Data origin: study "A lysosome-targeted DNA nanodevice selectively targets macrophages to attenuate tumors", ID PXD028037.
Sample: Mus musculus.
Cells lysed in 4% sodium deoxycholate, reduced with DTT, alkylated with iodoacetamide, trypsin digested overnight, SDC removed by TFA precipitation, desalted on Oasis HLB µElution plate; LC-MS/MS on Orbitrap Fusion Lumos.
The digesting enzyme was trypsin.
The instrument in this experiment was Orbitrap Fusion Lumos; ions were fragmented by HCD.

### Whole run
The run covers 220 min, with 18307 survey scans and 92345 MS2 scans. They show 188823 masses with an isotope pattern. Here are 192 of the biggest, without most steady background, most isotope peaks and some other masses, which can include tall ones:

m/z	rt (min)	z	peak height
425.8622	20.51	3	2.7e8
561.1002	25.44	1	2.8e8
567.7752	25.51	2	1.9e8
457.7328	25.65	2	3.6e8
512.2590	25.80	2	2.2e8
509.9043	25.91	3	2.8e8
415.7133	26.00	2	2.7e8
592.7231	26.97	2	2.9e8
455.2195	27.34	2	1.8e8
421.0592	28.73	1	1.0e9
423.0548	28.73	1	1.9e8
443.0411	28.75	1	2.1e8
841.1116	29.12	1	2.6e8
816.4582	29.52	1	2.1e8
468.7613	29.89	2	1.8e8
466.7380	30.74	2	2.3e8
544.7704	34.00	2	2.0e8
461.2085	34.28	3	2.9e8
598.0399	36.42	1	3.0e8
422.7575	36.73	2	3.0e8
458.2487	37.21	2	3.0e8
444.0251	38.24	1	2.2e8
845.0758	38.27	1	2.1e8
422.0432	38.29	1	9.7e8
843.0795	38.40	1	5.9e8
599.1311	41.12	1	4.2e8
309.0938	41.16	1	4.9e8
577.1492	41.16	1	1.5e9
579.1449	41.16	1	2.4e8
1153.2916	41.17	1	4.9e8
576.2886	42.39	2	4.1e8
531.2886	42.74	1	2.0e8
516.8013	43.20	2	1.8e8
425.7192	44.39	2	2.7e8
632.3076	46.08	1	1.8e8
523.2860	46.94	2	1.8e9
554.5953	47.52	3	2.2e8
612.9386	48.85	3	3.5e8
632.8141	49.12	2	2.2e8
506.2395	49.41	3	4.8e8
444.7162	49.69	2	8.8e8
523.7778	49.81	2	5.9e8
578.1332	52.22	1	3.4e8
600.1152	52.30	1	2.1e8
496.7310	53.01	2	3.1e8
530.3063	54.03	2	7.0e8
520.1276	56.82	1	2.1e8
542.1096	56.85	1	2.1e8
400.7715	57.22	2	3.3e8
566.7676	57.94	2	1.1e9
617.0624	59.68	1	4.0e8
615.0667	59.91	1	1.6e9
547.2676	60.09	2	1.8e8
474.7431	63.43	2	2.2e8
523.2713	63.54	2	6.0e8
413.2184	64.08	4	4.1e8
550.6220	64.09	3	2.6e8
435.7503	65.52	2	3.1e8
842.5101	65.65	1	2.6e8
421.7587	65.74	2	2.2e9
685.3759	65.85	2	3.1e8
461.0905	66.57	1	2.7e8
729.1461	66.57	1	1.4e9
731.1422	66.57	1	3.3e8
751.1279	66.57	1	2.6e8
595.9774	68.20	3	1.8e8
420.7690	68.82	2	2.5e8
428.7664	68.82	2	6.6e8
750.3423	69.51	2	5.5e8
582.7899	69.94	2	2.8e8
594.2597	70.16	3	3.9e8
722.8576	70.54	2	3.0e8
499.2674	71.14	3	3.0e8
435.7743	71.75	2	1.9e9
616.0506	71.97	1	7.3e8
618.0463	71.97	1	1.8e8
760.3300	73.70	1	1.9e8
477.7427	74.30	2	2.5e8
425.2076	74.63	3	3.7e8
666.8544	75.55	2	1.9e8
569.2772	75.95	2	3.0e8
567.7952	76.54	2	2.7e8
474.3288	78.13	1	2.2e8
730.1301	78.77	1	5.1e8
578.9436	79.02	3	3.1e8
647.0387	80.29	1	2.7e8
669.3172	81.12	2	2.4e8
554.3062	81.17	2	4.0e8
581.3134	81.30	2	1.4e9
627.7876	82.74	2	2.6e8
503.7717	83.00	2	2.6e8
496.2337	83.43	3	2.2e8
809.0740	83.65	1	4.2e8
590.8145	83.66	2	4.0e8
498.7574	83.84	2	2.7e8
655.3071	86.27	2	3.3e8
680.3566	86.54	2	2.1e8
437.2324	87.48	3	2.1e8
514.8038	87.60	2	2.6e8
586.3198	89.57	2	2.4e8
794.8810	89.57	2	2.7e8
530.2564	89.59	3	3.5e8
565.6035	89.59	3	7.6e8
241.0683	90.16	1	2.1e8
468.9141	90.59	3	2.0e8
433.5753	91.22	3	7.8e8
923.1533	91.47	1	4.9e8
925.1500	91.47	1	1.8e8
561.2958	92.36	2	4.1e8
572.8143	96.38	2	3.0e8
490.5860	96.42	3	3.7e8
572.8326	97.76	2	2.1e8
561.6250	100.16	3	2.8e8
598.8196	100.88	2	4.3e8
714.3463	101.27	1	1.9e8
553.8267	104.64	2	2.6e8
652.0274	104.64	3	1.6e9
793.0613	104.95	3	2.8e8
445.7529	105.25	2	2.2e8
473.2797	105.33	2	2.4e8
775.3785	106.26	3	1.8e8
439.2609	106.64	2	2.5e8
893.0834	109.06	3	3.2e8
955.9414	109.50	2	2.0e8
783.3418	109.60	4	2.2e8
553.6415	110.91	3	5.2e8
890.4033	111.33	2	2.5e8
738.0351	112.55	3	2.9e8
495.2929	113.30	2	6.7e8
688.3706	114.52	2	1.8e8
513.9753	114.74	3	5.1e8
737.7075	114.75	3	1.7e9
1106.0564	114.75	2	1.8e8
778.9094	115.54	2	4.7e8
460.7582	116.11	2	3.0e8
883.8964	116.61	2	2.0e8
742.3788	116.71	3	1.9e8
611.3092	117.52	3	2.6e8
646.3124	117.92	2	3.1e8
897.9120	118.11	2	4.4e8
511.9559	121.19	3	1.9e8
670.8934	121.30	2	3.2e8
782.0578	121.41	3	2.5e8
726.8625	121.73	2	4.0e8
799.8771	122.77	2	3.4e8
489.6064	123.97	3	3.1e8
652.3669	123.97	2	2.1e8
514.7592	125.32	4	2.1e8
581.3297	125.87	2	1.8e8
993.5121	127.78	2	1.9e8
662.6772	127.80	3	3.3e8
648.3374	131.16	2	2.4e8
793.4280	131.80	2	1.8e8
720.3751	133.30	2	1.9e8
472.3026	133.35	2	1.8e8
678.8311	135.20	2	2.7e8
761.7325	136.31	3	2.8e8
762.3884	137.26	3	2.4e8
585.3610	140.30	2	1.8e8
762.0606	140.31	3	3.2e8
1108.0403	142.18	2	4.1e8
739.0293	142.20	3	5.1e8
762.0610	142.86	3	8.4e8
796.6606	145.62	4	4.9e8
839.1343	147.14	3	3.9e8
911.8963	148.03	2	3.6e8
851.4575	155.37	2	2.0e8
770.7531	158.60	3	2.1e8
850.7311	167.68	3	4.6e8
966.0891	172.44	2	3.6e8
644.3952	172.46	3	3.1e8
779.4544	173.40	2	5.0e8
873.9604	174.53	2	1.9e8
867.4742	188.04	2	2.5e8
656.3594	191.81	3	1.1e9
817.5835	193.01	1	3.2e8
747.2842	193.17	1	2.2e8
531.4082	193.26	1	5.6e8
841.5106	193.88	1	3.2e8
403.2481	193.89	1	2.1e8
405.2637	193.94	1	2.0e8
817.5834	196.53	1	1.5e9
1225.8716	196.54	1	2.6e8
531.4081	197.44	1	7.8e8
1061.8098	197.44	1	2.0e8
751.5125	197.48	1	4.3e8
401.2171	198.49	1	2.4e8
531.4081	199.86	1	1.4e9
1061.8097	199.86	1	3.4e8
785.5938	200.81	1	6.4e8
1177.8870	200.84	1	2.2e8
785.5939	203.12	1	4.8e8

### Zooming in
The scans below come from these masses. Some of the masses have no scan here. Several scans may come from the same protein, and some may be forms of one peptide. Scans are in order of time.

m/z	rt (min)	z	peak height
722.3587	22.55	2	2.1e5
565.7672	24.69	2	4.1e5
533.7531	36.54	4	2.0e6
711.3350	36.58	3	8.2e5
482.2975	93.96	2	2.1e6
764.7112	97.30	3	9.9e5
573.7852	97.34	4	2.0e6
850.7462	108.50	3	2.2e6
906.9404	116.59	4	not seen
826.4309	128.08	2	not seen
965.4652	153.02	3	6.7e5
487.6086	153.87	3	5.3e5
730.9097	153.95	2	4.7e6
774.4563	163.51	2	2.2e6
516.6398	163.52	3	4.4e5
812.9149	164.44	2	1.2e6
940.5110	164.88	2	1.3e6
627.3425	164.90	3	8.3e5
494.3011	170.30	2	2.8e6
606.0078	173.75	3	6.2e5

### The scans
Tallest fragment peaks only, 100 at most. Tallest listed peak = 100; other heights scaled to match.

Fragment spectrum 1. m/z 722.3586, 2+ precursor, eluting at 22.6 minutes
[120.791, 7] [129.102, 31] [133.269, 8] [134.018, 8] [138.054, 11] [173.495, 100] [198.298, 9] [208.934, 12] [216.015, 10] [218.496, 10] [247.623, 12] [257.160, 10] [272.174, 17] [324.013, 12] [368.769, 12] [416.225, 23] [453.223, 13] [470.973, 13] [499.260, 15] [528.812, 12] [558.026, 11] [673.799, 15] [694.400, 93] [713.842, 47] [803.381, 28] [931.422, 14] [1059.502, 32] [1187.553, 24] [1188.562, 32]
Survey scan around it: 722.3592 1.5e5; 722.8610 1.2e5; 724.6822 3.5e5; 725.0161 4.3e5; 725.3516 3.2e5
Peptide call: KQQQQSGGWGSPR (high)
Fragment ions: {"b2+": 257.160, "y2+": 272.174, "y4+": 416.225, "p-NH3++": 713.842, "y8+": 803.381, "y9+": 931.422, "y10+": 1059.502, "y11+": 1187.553, "y11+ isotope": 1188.562}

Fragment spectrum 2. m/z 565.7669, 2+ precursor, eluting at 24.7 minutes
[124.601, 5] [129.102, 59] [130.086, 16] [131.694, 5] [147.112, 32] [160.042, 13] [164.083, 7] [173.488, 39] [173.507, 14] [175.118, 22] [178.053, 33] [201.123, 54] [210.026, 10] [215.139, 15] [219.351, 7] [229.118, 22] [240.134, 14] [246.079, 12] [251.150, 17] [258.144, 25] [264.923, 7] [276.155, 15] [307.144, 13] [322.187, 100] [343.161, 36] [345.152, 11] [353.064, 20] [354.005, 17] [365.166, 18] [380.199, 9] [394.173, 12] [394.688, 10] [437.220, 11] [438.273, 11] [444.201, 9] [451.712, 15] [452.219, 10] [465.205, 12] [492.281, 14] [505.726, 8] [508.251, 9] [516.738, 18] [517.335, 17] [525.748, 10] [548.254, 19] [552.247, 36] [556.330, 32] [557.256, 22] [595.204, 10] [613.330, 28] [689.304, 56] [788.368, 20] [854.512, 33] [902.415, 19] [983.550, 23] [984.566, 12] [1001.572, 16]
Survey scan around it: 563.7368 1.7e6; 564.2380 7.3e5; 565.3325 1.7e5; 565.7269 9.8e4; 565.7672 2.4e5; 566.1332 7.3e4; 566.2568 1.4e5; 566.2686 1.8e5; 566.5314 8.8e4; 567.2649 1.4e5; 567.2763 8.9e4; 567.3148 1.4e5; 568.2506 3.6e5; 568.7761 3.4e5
Peptide call: DLNVHSASC[Carbamidomethyl]K (high)
Fragment ions: {"y1-H2O+": 129.102, "y1-NH3+": 130.086, "y1+": 147.112, "a2+": 201.123, "b2+": 229.118, "y2+": 307.144, "b3+": 343.161, "y6++": 345.152, "y3+": 394.173, "y7++": 394.688, "y8++": 451.712, "y4+": 465.205, "y9++": 508.251, "y5+": 552.247, "p-NH3++": 557.256, "y6+": 689.304, "y7+": 788.368, "y8+": 902.415}

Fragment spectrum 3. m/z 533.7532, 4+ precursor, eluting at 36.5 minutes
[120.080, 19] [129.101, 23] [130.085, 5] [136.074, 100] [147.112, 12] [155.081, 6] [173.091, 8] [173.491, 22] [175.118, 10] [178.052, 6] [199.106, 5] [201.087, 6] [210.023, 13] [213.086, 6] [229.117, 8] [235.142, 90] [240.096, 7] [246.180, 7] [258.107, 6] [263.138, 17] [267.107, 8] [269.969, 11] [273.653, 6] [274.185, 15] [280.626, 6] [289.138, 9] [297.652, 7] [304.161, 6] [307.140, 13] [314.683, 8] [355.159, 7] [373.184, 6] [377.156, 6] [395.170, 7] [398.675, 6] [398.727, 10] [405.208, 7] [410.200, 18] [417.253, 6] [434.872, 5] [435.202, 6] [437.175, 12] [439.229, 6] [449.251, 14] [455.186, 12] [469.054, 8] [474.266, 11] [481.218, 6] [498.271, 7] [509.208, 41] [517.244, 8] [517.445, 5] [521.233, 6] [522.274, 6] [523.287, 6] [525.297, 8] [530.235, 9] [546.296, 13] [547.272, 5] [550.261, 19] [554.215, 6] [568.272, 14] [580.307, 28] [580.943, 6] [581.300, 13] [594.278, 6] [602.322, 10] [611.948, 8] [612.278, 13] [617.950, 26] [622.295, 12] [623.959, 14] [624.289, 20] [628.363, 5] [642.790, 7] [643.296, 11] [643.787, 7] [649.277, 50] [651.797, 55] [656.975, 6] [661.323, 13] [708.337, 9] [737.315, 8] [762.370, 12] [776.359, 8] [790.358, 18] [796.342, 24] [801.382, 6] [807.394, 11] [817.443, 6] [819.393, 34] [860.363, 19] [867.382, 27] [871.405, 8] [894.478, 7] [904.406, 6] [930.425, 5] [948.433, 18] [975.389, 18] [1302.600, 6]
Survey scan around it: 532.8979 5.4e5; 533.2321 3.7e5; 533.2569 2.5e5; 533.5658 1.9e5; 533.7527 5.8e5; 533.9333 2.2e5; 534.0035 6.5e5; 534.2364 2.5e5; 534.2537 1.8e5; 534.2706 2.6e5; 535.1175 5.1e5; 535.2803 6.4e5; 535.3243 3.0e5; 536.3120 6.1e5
Peptide call: YVETSHLPEQEGTDENRK (high)
Fragment ions: {"y1-H2O+": 129.101, "y1-NH3+": 130.085, "immonium Y": 136.074, "y1+": 147.112, "a2+": 235.142, "b2+": 263.138, "y4++": 273.653, "PEQ internal": 355.159, "y7++": 410.200, "y3+": 417.253, "y11+++": 434.872, "TSHL internal": 439.229, "ETSH internal": 455.186, "y9-NH3++": 530.235, "y4+": 546.296, "y15+++": 580.943, "y16+++": 623.959, "y16+++ isotope": 624.289, "y11-H2O++": 642.790, "y11++": 651.797, "y17+++": 656.975, "y5+": 661.323, "y12++": 708.337, "y6+": 762.370, "y7-H2O+": 801.382, "y7+": 819.393, "y8-H2O+": 930.425, "y8+": 948.433, "y11+": 1302.600}
Probably co-isolated: EAAFDETER, charge 2, m/z 534.24; its peaks: y1+ 175.118, b2+ 201.087, y2+ 304.161, y3+ 405.208, y5+ 649.277, y6+ 796.342, y7+ 867.382

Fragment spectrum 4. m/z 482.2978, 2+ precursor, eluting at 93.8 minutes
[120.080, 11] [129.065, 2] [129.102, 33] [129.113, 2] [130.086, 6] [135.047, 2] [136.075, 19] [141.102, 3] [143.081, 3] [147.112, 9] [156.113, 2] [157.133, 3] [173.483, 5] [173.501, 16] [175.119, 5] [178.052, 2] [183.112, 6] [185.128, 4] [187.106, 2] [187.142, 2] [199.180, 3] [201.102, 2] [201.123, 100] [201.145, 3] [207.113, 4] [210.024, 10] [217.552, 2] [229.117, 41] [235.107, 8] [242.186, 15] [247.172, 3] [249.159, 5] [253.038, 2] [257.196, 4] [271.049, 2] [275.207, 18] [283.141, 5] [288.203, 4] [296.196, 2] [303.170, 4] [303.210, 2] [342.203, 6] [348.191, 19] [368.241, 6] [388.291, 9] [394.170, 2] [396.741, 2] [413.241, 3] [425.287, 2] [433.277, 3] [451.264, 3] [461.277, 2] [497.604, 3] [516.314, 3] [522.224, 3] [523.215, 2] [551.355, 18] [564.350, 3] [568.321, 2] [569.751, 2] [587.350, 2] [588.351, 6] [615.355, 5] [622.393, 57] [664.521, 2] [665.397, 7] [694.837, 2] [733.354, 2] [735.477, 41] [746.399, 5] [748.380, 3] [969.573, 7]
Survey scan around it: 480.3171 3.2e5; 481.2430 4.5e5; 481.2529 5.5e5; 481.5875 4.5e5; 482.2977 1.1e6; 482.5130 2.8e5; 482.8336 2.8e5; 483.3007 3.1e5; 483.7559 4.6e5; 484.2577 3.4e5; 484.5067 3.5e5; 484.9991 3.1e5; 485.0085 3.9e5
Peptide call: DLIAYLKK (high)
Fragment ions: {"y1-H2O+": 129.102, "y1-NH3+": 130.086, "immonium Y": 136.075, "y1+": 147.112, "IA-CO internal": 157.133, "IA internal": 185.128, "a2+": 201.123, "AY-CO internal": 207.113, "b2+": 229.117, "AY internal": 235.107, "LK internal": 242.186, "y2-H2O+": 257.196, "y2+": 275.207, "b3+": 342.203, "IAY internal": 348.191, "y6++": 368.241, "y3+": 388.291, "b4+": 413.241, "LIAY internal": 461.277, "y4+": 551.355, "y5+": 622.393, "y6+": 735.477}

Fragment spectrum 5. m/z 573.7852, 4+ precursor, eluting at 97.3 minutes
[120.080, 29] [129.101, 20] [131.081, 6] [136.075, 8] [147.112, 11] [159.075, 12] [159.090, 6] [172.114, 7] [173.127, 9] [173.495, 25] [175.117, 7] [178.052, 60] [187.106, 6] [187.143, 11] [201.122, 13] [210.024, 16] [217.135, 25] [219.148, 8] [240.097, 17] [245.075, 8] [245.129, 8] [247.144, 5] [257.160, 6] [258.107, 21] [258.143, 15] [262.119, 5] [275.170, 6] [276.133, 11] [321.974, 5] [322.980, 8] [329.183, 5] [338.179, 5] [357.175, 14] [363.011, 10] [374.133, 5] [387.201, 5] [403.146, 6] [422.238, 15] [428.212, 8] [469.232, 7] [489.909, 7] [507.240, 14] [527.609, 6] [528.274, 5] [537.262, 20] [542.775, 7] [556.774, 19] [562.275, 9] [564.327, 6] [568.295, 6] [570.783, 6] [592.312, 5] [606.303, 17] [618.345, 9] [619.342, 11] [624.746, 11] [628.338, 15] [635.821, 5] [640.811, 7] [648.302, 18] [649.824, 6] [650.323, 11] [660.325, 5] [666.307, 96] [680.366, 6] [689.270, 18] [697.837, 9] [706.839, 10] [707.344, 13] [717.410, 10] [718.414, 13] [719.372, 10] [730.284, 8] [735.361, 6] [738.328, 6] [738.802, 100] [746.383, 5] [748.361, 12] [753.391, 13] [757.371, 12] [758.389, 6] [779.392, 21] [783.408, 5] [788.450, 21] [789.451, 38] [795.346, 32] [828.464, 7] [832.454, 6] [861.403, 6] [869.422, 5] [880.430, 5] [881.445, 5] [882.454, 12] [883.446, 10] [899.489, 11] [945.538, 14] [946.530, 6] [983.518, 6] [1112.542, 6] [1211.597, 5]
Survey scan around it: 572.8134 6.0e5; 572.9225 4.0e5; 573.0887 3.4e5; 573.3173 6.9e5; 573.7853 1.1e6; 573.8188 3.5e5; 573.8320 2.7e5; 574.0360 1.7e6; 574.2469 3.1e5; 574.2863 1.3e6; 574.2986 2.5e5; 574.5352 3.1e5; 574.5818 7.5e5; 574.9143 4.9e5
Peptide call: ASEDLKTHMVVSNTLEDFQK (high)
Fragment ions: {"immonium F": 120.080, "y1-H2O+": 129.101, "a2+": 131.081, "y1+": 147.112, "b2+": 159.075, "y2-H2O+": 257.160, "y2-NH3+": 258.143, "y2+": 275.170, "NTL internal": 329.183, "b4+": 403.146, "y3+": 422.238, "b9++": 507.240, "y4+": 537.262, "b10++": 556.774, "b11++": 606.303, "b12-H2O++": 640.811, "y5-H2O+": 648.302, "b12++": 649.824, "y5+": 666.307, "b13-H2O++": 697.837, "b13++": 706.839, "b13++ isotope": 707.344, "b14-H2O++": 748.361, "b14++": 757.371, "y6+": 779.392, "b16-H2O++": 869.422, "y7+": 880.430, "b10+": 1112.542, "b11+": 1211.597}

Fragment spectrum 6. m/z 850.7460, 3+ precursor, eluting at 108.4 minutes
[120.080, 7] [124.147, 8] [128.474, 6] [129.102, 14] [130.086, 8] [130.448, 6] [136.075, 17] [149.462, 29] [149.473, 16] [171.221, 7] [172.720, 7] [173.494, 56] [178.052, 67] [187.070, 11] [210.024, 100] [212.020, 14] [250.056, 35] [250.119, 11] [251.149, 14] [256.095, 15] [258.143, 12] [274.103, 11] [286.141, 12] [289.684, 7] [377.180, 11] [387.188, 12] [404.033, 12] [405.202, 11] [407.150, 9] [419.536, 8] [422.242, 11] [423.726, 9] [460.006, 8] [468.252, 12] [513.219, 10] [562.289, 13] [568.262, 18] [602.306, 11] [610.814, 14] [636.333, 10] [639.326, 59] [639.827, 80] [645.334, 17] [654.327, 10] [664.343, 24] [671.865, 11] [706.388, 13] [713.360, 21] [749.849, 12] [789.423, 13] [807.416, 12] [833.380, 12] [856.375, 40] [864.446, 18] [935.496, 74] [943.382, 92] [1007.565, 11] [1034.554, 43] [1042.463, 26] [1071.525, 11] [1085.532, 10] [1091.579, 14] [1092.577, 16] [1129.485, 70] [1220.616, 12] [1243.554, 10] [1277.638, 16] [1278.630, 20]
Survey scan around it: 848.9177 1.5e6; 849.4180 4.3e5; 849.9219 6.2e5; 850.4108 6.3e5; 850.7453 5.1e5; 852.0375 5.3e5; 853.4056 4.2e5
Peptide call: EGADTGVNVVSPVTDSSAASSC[Carbamidomethyl]KRR (low)
Fragment ions: {"y7-H2O++": 423.726, "y8++": 468.252, "y5+": 706.388, "y8+": 935.496}

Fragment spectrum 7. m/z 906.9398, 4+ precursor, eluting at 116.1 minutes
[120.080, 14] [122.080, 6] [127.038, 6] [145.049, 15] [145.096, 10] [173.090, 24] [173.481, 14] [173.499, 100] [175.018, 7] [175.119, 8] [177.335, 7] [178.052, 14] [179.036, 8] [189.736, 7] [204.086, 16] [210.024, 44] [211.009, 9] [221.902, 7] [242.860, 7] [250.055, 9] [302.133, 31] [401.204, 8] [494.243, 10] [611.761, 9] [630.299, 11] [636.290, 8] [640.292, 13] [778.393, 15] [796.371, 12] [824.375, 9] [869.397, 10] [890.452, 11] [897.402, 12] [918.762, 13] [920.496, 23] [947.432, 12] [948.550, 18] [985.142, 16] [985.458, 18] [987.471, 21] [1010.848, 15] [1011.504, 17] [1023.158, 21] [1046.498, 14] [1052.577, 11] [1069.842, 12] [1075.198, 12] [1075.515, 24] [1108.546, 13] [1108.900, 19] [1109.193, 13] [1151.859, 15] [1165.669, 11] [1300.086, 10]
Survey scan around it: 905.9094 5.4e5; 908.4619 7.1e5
Peptide call: TAEVSALLSRPNPPDVNC[Carbamidomethyl]SDQLGNTPLHC[Carbamidomethyl]AAYR as its M+1 isotope (low)
Fragment ions: {"a2+": 145.096, "b2+": 173.090, "y1+": 175.119, "b3+": 302.133, "b4+": 401.204, "y8++": 494.243, "y11++": 630.299, "y5+": 640.292, "y8+": 987.471, "y29+++": 1075.198}

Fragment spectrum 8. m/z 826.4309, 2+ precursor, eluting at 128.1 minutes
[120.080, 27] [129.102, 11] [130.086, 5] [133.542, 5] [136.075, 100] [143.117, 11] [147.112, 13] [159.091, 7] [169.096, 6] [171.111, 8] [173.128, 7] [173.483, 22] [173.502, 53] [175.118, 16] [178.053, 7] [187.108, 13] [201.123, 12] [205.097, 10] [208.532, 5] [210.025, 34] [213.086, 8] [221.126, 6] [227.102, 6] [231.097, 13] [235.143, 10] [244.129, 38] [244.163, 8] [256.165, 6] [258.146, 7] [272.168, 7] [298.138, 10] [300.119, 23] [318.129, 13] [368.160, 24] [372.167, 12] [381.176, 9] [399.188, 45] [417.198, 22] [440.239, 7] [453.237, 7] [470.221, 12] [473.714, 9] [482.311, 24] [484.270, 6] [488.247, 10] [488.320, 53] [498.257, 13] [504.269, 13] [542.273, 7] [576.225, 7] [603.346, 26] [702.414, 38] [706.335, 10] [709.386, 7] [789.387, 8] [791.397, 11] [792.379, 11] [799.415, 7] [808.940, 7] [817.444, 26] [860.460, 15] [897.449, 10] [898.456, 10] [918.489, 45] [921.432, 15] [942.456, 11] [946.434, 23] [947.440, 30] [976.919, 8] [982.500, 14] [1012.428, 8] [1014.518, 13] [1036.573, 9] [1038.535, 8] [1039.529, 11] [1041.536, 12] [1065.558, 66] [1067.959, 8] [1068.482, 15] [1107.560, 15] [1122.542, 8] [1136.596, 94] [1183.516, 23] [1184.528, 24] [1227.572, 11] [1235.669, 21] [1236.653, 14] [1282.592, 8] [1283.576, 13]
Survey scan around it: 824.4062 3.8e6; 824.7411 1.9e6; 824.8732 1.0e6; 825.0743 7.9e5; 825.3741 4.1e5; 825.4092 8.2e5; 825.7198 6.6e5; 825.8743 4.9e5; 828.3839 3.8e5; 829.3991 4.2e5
Peptide call: VSETVAFTDVN[Deamidated]SILR (high)
Fragment ions: {"immonium F": 120.080, "b2-H2O+": 169.096, "y1+": 175.118, "b2+": 187.108, "b3-H2O+": 298.138, "SET-H2O internal": 300.119, "SET internal": 318.129, "b4-H2O+": 399.188, "b4+": 417.198, "y4+": 488.320, "b5-H2O+": 498.257, "y5+": 603.346, "y6+": 702.414, "y7+": 817.444, "y8+": 918.489, "y9+": 1065.558, "y10+": 1136.596, "y11+": 1235.669}

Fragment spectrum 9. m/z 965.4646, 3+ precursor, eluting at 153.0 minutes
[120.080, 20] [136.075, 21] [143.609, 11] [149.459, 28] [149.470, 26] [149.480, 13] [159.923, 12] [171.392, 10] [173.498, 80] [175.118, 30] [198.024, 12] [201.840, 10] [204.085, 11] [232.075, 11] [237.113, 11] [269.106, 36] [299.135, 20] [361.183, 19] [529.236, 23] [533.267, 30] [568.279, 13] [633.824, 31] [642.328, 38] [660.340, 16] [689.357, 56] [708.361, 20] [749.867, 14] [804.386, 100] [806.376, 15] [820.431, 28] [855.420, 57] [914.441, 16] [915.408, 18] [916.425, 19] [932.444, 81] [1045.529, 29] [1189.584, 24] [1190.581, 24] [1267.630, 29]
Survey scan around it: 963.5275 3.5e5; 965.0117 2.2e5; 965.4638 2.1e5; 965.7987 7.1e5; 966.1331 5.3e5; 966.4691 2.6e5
Peptide call: MHPALSAFPSNIFYEGSLQN[Deamidated]GVTAADR (fairly high)
Fragment ions: {"immonium F": 120.080, "immonium Y": 136.075, "y1+": 175.118, "b2+": 269.106, "PSN internal": 299.135, "y3+": 361.183, "y5+": 533.267, "b11-H2O++": 568.279, "b12++": 633.824, "y7+": 689.357, "b7+": 708.361, "y8+": 804.386, "y15-NH3++": 806.376, "b8+": 855.420, "y9-H2O+": 914.441, "y9-NH3+": 915.408, "b17-H2O++": 916.425, "y9+": 932.444, "y10+": 1045.529, "y12+": 1189.584, "y12+ isotope": 1190.581}

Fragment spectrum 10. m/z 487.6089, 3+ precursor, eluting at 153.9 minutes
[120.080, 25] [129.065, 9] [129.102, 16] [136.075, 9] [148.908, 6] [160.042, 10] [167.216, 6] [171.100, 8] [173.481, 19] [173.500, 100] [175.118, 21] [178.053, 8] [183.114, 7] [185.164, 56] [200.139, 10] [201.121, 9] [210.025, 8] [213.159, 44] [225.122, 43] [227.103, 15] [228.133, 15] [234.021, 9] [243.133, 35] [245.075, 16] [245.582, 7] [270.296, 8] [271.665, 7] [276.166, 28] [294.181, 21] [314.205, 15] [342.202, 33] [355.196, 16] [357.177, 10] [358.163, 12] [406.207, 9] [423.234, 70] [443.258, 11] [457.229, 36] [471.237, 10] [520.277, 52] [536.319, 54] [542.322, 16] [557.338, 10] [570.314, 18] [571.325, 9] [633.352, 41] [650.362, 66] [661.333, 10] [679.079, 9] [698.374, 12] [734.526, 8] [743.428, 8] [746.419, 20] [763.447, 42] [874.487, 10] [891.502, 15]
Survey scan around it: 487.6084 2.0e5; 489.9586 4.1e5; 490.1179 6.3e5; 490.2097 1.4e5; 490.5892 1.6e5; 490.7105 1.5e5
Peptide call: VLEDIQLNLFTR (high)
Fragment ions: {"immonium F": 120.080, "y1+": 175.118, "a2+": 185.164, "LN-CO internal": 200.139, "b2+": 213.159, "LE-H2O internal": 225.122, "LN internal": 228.133, "LE internal": 243.133, "ED internal": 245.075, "y2+": 276.166, "a3+": 314.205, "b3+": 342.202, "DIQ internal": 357.177, "LED internal": 358.163, "y3-NH3+": 406.207, "y3+": 423.234, "b4+": 457.229, "y4+": 536.319, "a5+": 542.322, "b5+": 570.314, "y5+": 650.362, "b6+": 698.374, "y6-NH3+": 746.419, "y6+": 763.447, "y7-NH3+": 874.487, "y7+": 891.502}

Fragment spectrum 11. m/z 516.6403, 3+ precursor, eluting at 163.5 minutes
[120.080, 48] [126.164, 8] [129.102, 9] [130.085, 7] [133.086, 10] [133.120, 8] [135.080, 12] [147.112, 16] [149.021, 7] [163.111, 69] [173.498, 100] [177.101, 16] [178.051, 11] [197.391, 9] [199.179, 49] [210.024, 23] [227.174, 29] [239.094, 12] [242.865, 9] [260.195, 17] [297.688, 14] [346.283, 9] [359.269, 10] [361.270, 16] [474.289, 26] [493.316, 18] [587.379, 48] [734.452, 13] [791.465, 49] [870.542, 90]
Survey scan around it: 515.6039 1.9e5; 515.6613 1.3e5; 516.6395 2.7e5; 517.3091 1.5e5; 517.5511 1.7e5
Peptide call: LLLTSTGAGFIDVIK (high)
Fragment ions: {"immonium F": 120.080, "y1-H2O+": 129.102, "y1-NH3+": 130.085, "y1+": 147.112, "a2+": 199.179, "b2+": 227.174, "y2+": 260.195, "y3+": 359.269, "y4+": 474.289, "y5+": 587.379, "y6+": 734.452, "y7+": 791.465}

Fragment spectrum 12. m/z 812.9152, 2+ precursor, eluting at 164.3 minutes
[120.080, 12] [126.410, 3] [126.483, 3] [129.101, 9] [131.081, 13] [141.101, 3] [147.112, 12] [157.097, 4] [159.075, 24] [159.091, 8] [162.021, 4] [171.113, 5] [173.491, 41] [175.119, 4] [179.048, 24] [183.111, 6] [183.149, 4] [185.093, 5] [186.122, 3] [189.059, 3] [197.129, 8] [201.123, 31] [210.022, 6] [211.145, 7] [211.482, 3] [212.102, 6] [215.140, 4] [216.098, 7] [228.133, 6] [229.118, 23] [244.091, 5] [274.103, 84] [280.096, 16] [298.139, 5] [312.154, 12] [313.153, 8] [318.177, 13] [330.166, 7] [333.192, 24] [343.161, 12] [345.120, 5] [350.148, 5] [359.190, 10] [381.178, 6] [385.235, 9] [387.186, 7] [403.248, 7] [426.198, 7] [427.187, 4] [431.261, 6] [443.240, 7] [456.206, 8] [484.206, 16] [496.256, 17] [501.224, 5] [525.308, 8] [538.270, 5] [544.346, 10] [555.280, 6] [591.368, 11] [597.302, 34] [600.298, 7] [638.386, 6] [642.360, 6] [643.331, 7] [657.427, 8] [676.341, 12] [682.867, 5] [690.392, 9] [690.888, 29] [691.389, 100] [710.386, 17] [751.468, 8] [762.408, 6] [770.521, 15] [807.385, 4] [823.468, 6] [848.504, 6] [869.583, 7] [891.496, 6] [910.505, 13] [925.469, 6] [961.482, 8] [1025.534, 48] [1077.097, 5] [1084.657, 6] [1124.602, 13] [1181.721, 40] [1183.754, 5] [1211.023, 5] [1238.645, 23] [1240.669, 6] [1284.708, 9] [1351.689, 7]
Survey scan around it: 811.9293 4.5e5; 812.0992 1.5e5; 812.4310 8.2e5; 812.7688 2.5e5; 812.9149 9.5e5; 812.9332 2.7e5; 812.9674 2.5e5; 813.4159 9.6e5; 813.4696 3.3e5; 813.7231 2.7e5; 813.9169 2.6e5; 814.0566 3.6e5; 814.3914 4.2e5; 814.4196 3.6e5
Peptide call: SADLNVDSIITYWK (high)
Fragment ions: {"y1-H2O+": 129.101, "a2+": 131.081, "y1+": 147.112, "b2+": 159.075, "immonium W": 159.091, "b3+": 274.103, "y2+": 333.192, "DLN internal": 343.161, "a4+": 359.190, "b4+": 387.186, "b5-NH3+": 484.206, "y3+": 496.256, "b5+": 501.224, "y4+": 597.302, "b6+": 600.298, "y5+": 710.386, "y6+": 823.468, "y7+": 910.505, "y8+": 1025.534, "y9+": 1124.602, "y10+": 1238.645}

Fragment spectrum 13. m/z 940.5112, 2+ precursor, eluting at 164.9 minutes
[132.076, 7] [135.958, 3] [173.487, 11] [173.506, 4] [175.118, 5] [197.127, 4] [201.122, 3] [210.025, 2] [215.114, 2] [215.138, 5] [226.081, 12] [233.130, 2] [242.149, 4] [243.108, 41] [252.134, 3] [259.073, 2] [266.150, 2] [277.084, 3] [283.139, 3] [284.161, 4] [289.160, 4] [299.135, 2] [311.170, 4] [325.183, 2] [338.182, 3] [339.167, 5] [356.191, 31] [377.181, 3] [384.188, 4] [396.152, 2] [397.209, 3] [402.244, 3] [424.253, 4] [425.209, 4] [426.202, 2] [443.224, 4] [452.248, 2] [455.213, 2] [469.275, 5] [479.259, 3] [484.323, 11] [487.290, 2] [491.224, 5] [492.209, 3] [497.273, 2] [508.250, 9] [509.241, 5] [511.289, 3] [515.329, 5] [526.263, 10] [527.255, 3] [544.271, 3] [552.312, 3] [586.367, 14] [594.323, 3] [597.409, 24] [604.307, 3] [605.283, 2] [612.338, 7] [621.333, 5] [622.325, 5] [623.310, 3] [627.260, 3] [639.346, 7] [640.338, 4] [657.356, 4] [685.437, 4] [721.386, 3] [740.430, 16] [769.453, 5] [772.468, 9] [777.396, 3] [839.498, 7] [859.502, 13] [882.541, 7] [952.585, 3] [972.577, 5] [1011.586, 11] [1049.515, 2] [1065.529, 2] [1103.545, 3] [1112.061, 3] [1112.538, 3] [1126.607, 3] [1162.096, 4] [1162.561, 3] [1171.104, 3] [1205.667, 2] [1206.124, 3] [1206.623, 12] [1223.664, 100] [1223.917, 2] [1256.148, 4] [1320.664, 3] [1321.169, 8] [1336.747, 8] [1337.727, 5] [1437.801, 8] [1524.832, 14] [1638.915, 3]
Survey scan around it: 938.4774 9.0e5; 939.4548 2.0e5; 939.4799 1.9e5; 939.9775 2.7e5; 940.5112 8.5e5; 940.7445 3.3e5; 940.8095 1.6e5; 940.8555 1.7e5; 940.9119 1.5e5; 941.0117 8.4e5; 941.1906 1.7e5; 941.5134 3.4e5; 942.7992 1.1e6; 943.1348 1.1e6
Peptide call: NQLSTLPDELGDLPLVR (high)
Fragment ions: {"y1+": 175.118, "TL-H2O internal": 197.127, "LS internal": 201.122, "a2+": 215.114, "TL internal": 215.138, "b2-NH3+": 226.081, "QL internal": 242.149, "b2+": 243.108, "b3-H2O+": 338.182, "b3-NH3+": 339.167, "b3+": 356.191, "b4-H2O+": 425.209, "b4-NH3+": 426.202, "b4+": 443.224, "LPDE internal": 455.213, "y4+": 484.323, "b5-H2O+": 526.263, "b5-NH3+": 527.255, "b5+": 544.271, "y5+": 597.409, "y11++": 612.338, "PDELGD internal": 627.260, "b6-H2O+": 639.346, "b6-NH3+": 640.338, "b6+": 657.356, "y7+": 769.453, "y8+": 882.541, "y9+": 1011.586, "y10+": 1126.607, "y11-H2O+": 1205.667, "y11-NH3+": 1206.623, "y11+": 1223.664, "y12+": 1336.747, "y13+": 1437.801, "y14+": 1524.832}

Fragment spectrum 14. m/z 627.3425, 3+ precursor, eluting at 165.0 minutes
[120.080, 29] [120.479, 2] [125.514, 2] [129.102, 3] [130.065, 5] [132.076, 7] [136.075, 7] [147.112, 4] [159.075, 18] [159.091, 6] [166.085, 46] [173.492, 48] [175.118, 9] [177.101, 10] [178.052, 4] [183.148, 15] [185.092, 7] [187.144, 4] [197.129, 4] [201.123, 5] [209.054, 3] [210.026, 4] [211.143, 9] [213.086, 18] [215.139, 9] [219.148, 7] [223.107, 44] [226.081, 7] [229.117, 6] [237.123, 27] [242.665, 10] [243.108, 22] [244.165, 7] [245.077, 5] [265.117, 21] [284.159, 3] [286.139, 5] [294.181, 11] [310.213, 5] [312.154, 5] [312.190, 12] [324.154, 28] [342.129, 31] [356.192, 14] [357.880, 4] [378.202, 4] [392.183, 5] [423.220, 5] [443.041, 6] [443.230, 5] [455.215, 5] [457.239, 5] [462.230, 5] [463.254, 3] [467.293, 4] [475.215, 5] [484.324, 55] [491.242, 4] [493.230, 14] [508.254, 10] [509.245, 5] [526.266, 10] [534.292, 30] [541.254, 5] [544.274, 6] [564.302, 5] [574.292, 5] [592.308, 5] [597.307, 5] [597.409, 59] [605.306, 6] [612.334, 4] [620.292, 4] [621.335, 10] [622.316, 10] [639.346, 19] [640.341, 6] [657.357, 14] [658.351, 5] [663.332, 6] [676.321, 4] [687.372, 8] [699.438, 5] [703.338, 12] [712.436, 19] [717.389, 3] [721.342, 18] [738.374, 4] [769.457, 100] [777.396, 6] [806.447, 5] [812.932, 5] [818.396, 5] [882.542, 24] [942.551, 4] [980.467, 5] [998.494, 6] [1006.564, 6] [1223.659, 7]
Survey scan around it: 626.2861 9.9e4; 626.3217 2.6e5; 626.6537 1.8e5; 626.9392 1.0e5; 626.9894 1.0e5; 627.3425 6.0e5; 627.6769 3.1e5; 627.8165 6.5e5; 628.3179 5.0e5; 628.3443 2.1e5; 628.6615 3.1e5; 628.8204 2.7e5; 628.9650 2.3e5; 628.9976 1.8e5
The same neutral mass as scan 13, at another charge and at about the same time. The peaks in common include that scan's b6+, y1+, y4+, y5+, y7+, y8+, y11+ and y11++.
Peptide call: NQLSTLPDELGDLPLVR (high)
Fragment ions: {"y1+": 175.118, "b2-NH3+": 226.081, "y4++": 242.665, "b2+": 243.108, "LGD internal": 286.139, "TLP-H2O internal": 294.181, "PLV internal": 310.213, "TLP internal": 312.190, "PDE internal": 342.129, "b3+": 356.192, "b4+": 443.230, "LPDE internal": 455.215, "y4-NH3+": 467.293, "y4+": 484.324, "b5-H2O+": 526.266, "b5+": 544.274, "y5+": 597.409, "y11++": 612.334, "p-H2O+++": 621.335, "b6-H2O+": 639.346, "b6+": 657.357, "y6+": 712.436, "y7+": 769.457, "y8+": 882.542, "b9-H2O+": 980.467, "b9+": 998.494, "y11+": 1223.659}

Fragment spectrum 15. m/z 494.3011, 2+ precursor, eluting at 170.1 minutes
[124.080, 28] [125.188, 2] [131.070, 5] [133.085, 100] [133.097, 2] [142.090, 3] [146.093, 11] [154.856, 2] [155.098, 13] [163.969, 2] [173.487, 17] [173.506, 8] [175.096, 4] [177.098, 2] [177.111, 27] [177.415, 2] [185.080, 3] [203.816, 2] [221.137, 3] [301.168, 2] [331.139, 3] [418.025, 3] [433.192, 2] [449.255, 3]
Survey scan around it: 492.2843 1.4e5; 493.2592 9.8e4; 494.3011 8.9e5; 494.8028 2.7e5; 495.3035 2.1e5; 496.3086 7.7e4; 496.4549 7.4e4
Peptide call: none found

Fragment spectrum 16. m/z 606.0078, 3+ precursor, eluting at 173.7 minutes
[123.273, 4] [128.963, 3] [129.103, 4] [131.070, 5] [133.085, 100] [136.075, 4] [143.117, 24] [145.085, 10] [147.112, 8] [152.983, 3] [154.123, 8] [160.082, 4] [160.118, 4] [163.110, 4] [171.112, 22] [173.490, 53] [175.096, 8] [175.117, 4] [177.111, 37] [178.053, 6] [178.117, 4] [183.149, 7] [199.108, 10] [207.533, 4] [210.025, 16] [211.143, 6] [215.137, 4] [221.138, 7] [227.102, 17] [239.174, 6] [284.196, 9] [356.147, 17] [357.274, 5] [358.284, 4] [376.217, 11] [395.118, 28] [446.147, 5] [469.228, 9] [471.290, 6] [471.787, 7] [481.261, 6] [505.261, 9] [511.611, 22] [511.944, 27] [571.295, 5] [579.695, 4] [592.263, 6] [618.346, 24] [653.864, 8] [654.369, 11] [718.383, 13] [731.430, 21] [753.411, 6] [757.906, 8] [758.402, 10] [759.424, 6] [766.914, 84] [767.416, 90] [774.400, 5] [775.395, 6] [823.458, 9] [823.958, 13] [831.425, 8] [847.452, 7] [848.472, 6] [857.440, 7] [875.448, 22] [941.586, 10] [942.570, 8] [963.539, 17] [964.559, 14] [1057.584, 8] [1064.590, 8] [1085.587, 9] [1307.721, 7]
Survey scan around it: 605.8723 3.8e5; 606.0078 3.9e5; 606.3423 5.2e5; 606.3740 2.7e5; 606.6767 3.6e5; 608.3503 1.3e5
Peptide call: GLLPEELTPLILETQK plus a sodium ion in place of a proton (+21.982 Da), site not determined (fairly high)
Fragment ions: {"y1-H2O+": 129.103, "a2+": 143.117, "y1+": 147.112, "b2+": 171.112, "b3+": 284.196, "y3+": 376.217, "y8++": 471.290, "y8++ isotope": 471.787, "y4+": 505.261, "y13+++": 511.611, "y13+++ isotope": 511.944, "y5+": 618.346, "y11++": 653.864, "y11++ isotope": 654.369, "y12++": 718.383, "y6+": 731.430, "y13-H2O++": 757.906, "y13-NH3++": 758.402, "y13++": 766.914, "y13++ isotope": 767.416, "b7+": 774.400, "y14++": 823.458, "y14++ isotope": 823.958, "a8+": 847.452, "b8-H2O+": 857.440, "b8+": 875.448, "a10+": 1057.584, "b10+": 1085.587}

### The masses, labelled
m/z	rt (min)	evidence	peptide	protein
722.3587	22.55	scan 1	KQQQQSGGWGSPR	Lrch4
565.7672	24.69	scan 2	DLNVHSASC[Carbamidomethyl]K	Chil4
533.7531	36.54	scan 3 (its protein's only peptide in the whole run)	YVETSHLPEQEGTDENRK	Igsf6 (rests on one peptide)
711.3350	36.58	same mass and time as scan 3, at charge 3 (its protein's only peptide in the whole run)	YVETSHLPEQEGTDENRK	Igsf6 (rests on one peptide)
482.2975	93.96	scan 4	DLIAYLKK	Cycs
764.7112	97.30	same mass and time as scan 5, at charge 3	ASEDLKTHMVVSNTLEDFQK	Eprs1
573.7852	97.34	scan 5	ASEDLKTHMVVSNTLEDFQK	Eprs1
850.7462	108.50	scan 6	EGADTGVNVVSPVTDSSAASSC[Carbamidomethyl]KRR (uncertain)	Uri1, if the peptide is right
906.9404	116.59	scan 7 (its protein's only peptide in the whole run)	TAEVSALLSRPNPPDVNC[Carbamidomethyl]SDQLGNTPLHC[Carbamidomethyl]AAYR as its M+1 isotope (uncertain)	Osbpl1a, if the peptide is right (rests on one peptide)
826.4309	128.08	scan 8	VSETVAFTDVN[Deamidated]SILR	Eprs1
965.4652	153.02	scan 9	MHPALSAFPSNIFYEGSLQN[Deamidated]GVTAADR	Upf1
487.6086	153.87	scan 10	VLEDIQLNLFTR	Eprs1
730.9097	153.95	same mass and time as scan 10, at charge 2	VLEDIQLNLFTR	Eprs1
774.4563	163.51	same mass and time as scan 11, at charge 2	LLLTSTGAGFIDVIK	Chil4
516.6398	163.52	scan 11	LLLTSTGAGFIDVIK	Chil4
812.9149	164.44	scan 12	SADLNVDSIITYWK	Chil4
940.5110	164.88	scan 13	NQLSTLPDELGDLPLVR	Lrch4
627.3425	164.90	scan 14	NQLSTLPDELGDLPLVR	Lrch4
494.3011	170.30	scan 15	no label	-
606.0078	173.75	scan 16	GLLPEELTPLILETQK and a sodium ion in place of a proton (+21.982 Da), position not fixed by the fragments	Etfa

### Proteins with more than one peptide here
- Scans 1, 13 and 14: 2 peptides of Leucine-rich repeat and calponin homology domain-containing protein 4 (Lrch4, Q921G6). These scans cover residues 192-208 and 417-429 of its 680 residues.
- Scans 2, 11 and 12: 3 peptides of Chitinase-like protein 4 (Chil4, Q91Z98). These scans cover residues 178-192, 238-251 and 386-395 of its 402 residues.
- Scans 5, 8 and 10: 3 peptides of Bifunctional glutamate/proline--tRNA ligase (Eprs1, Q8CGC7). These scans cover residues 42-56 and 1404-1435 of its 1512 residues.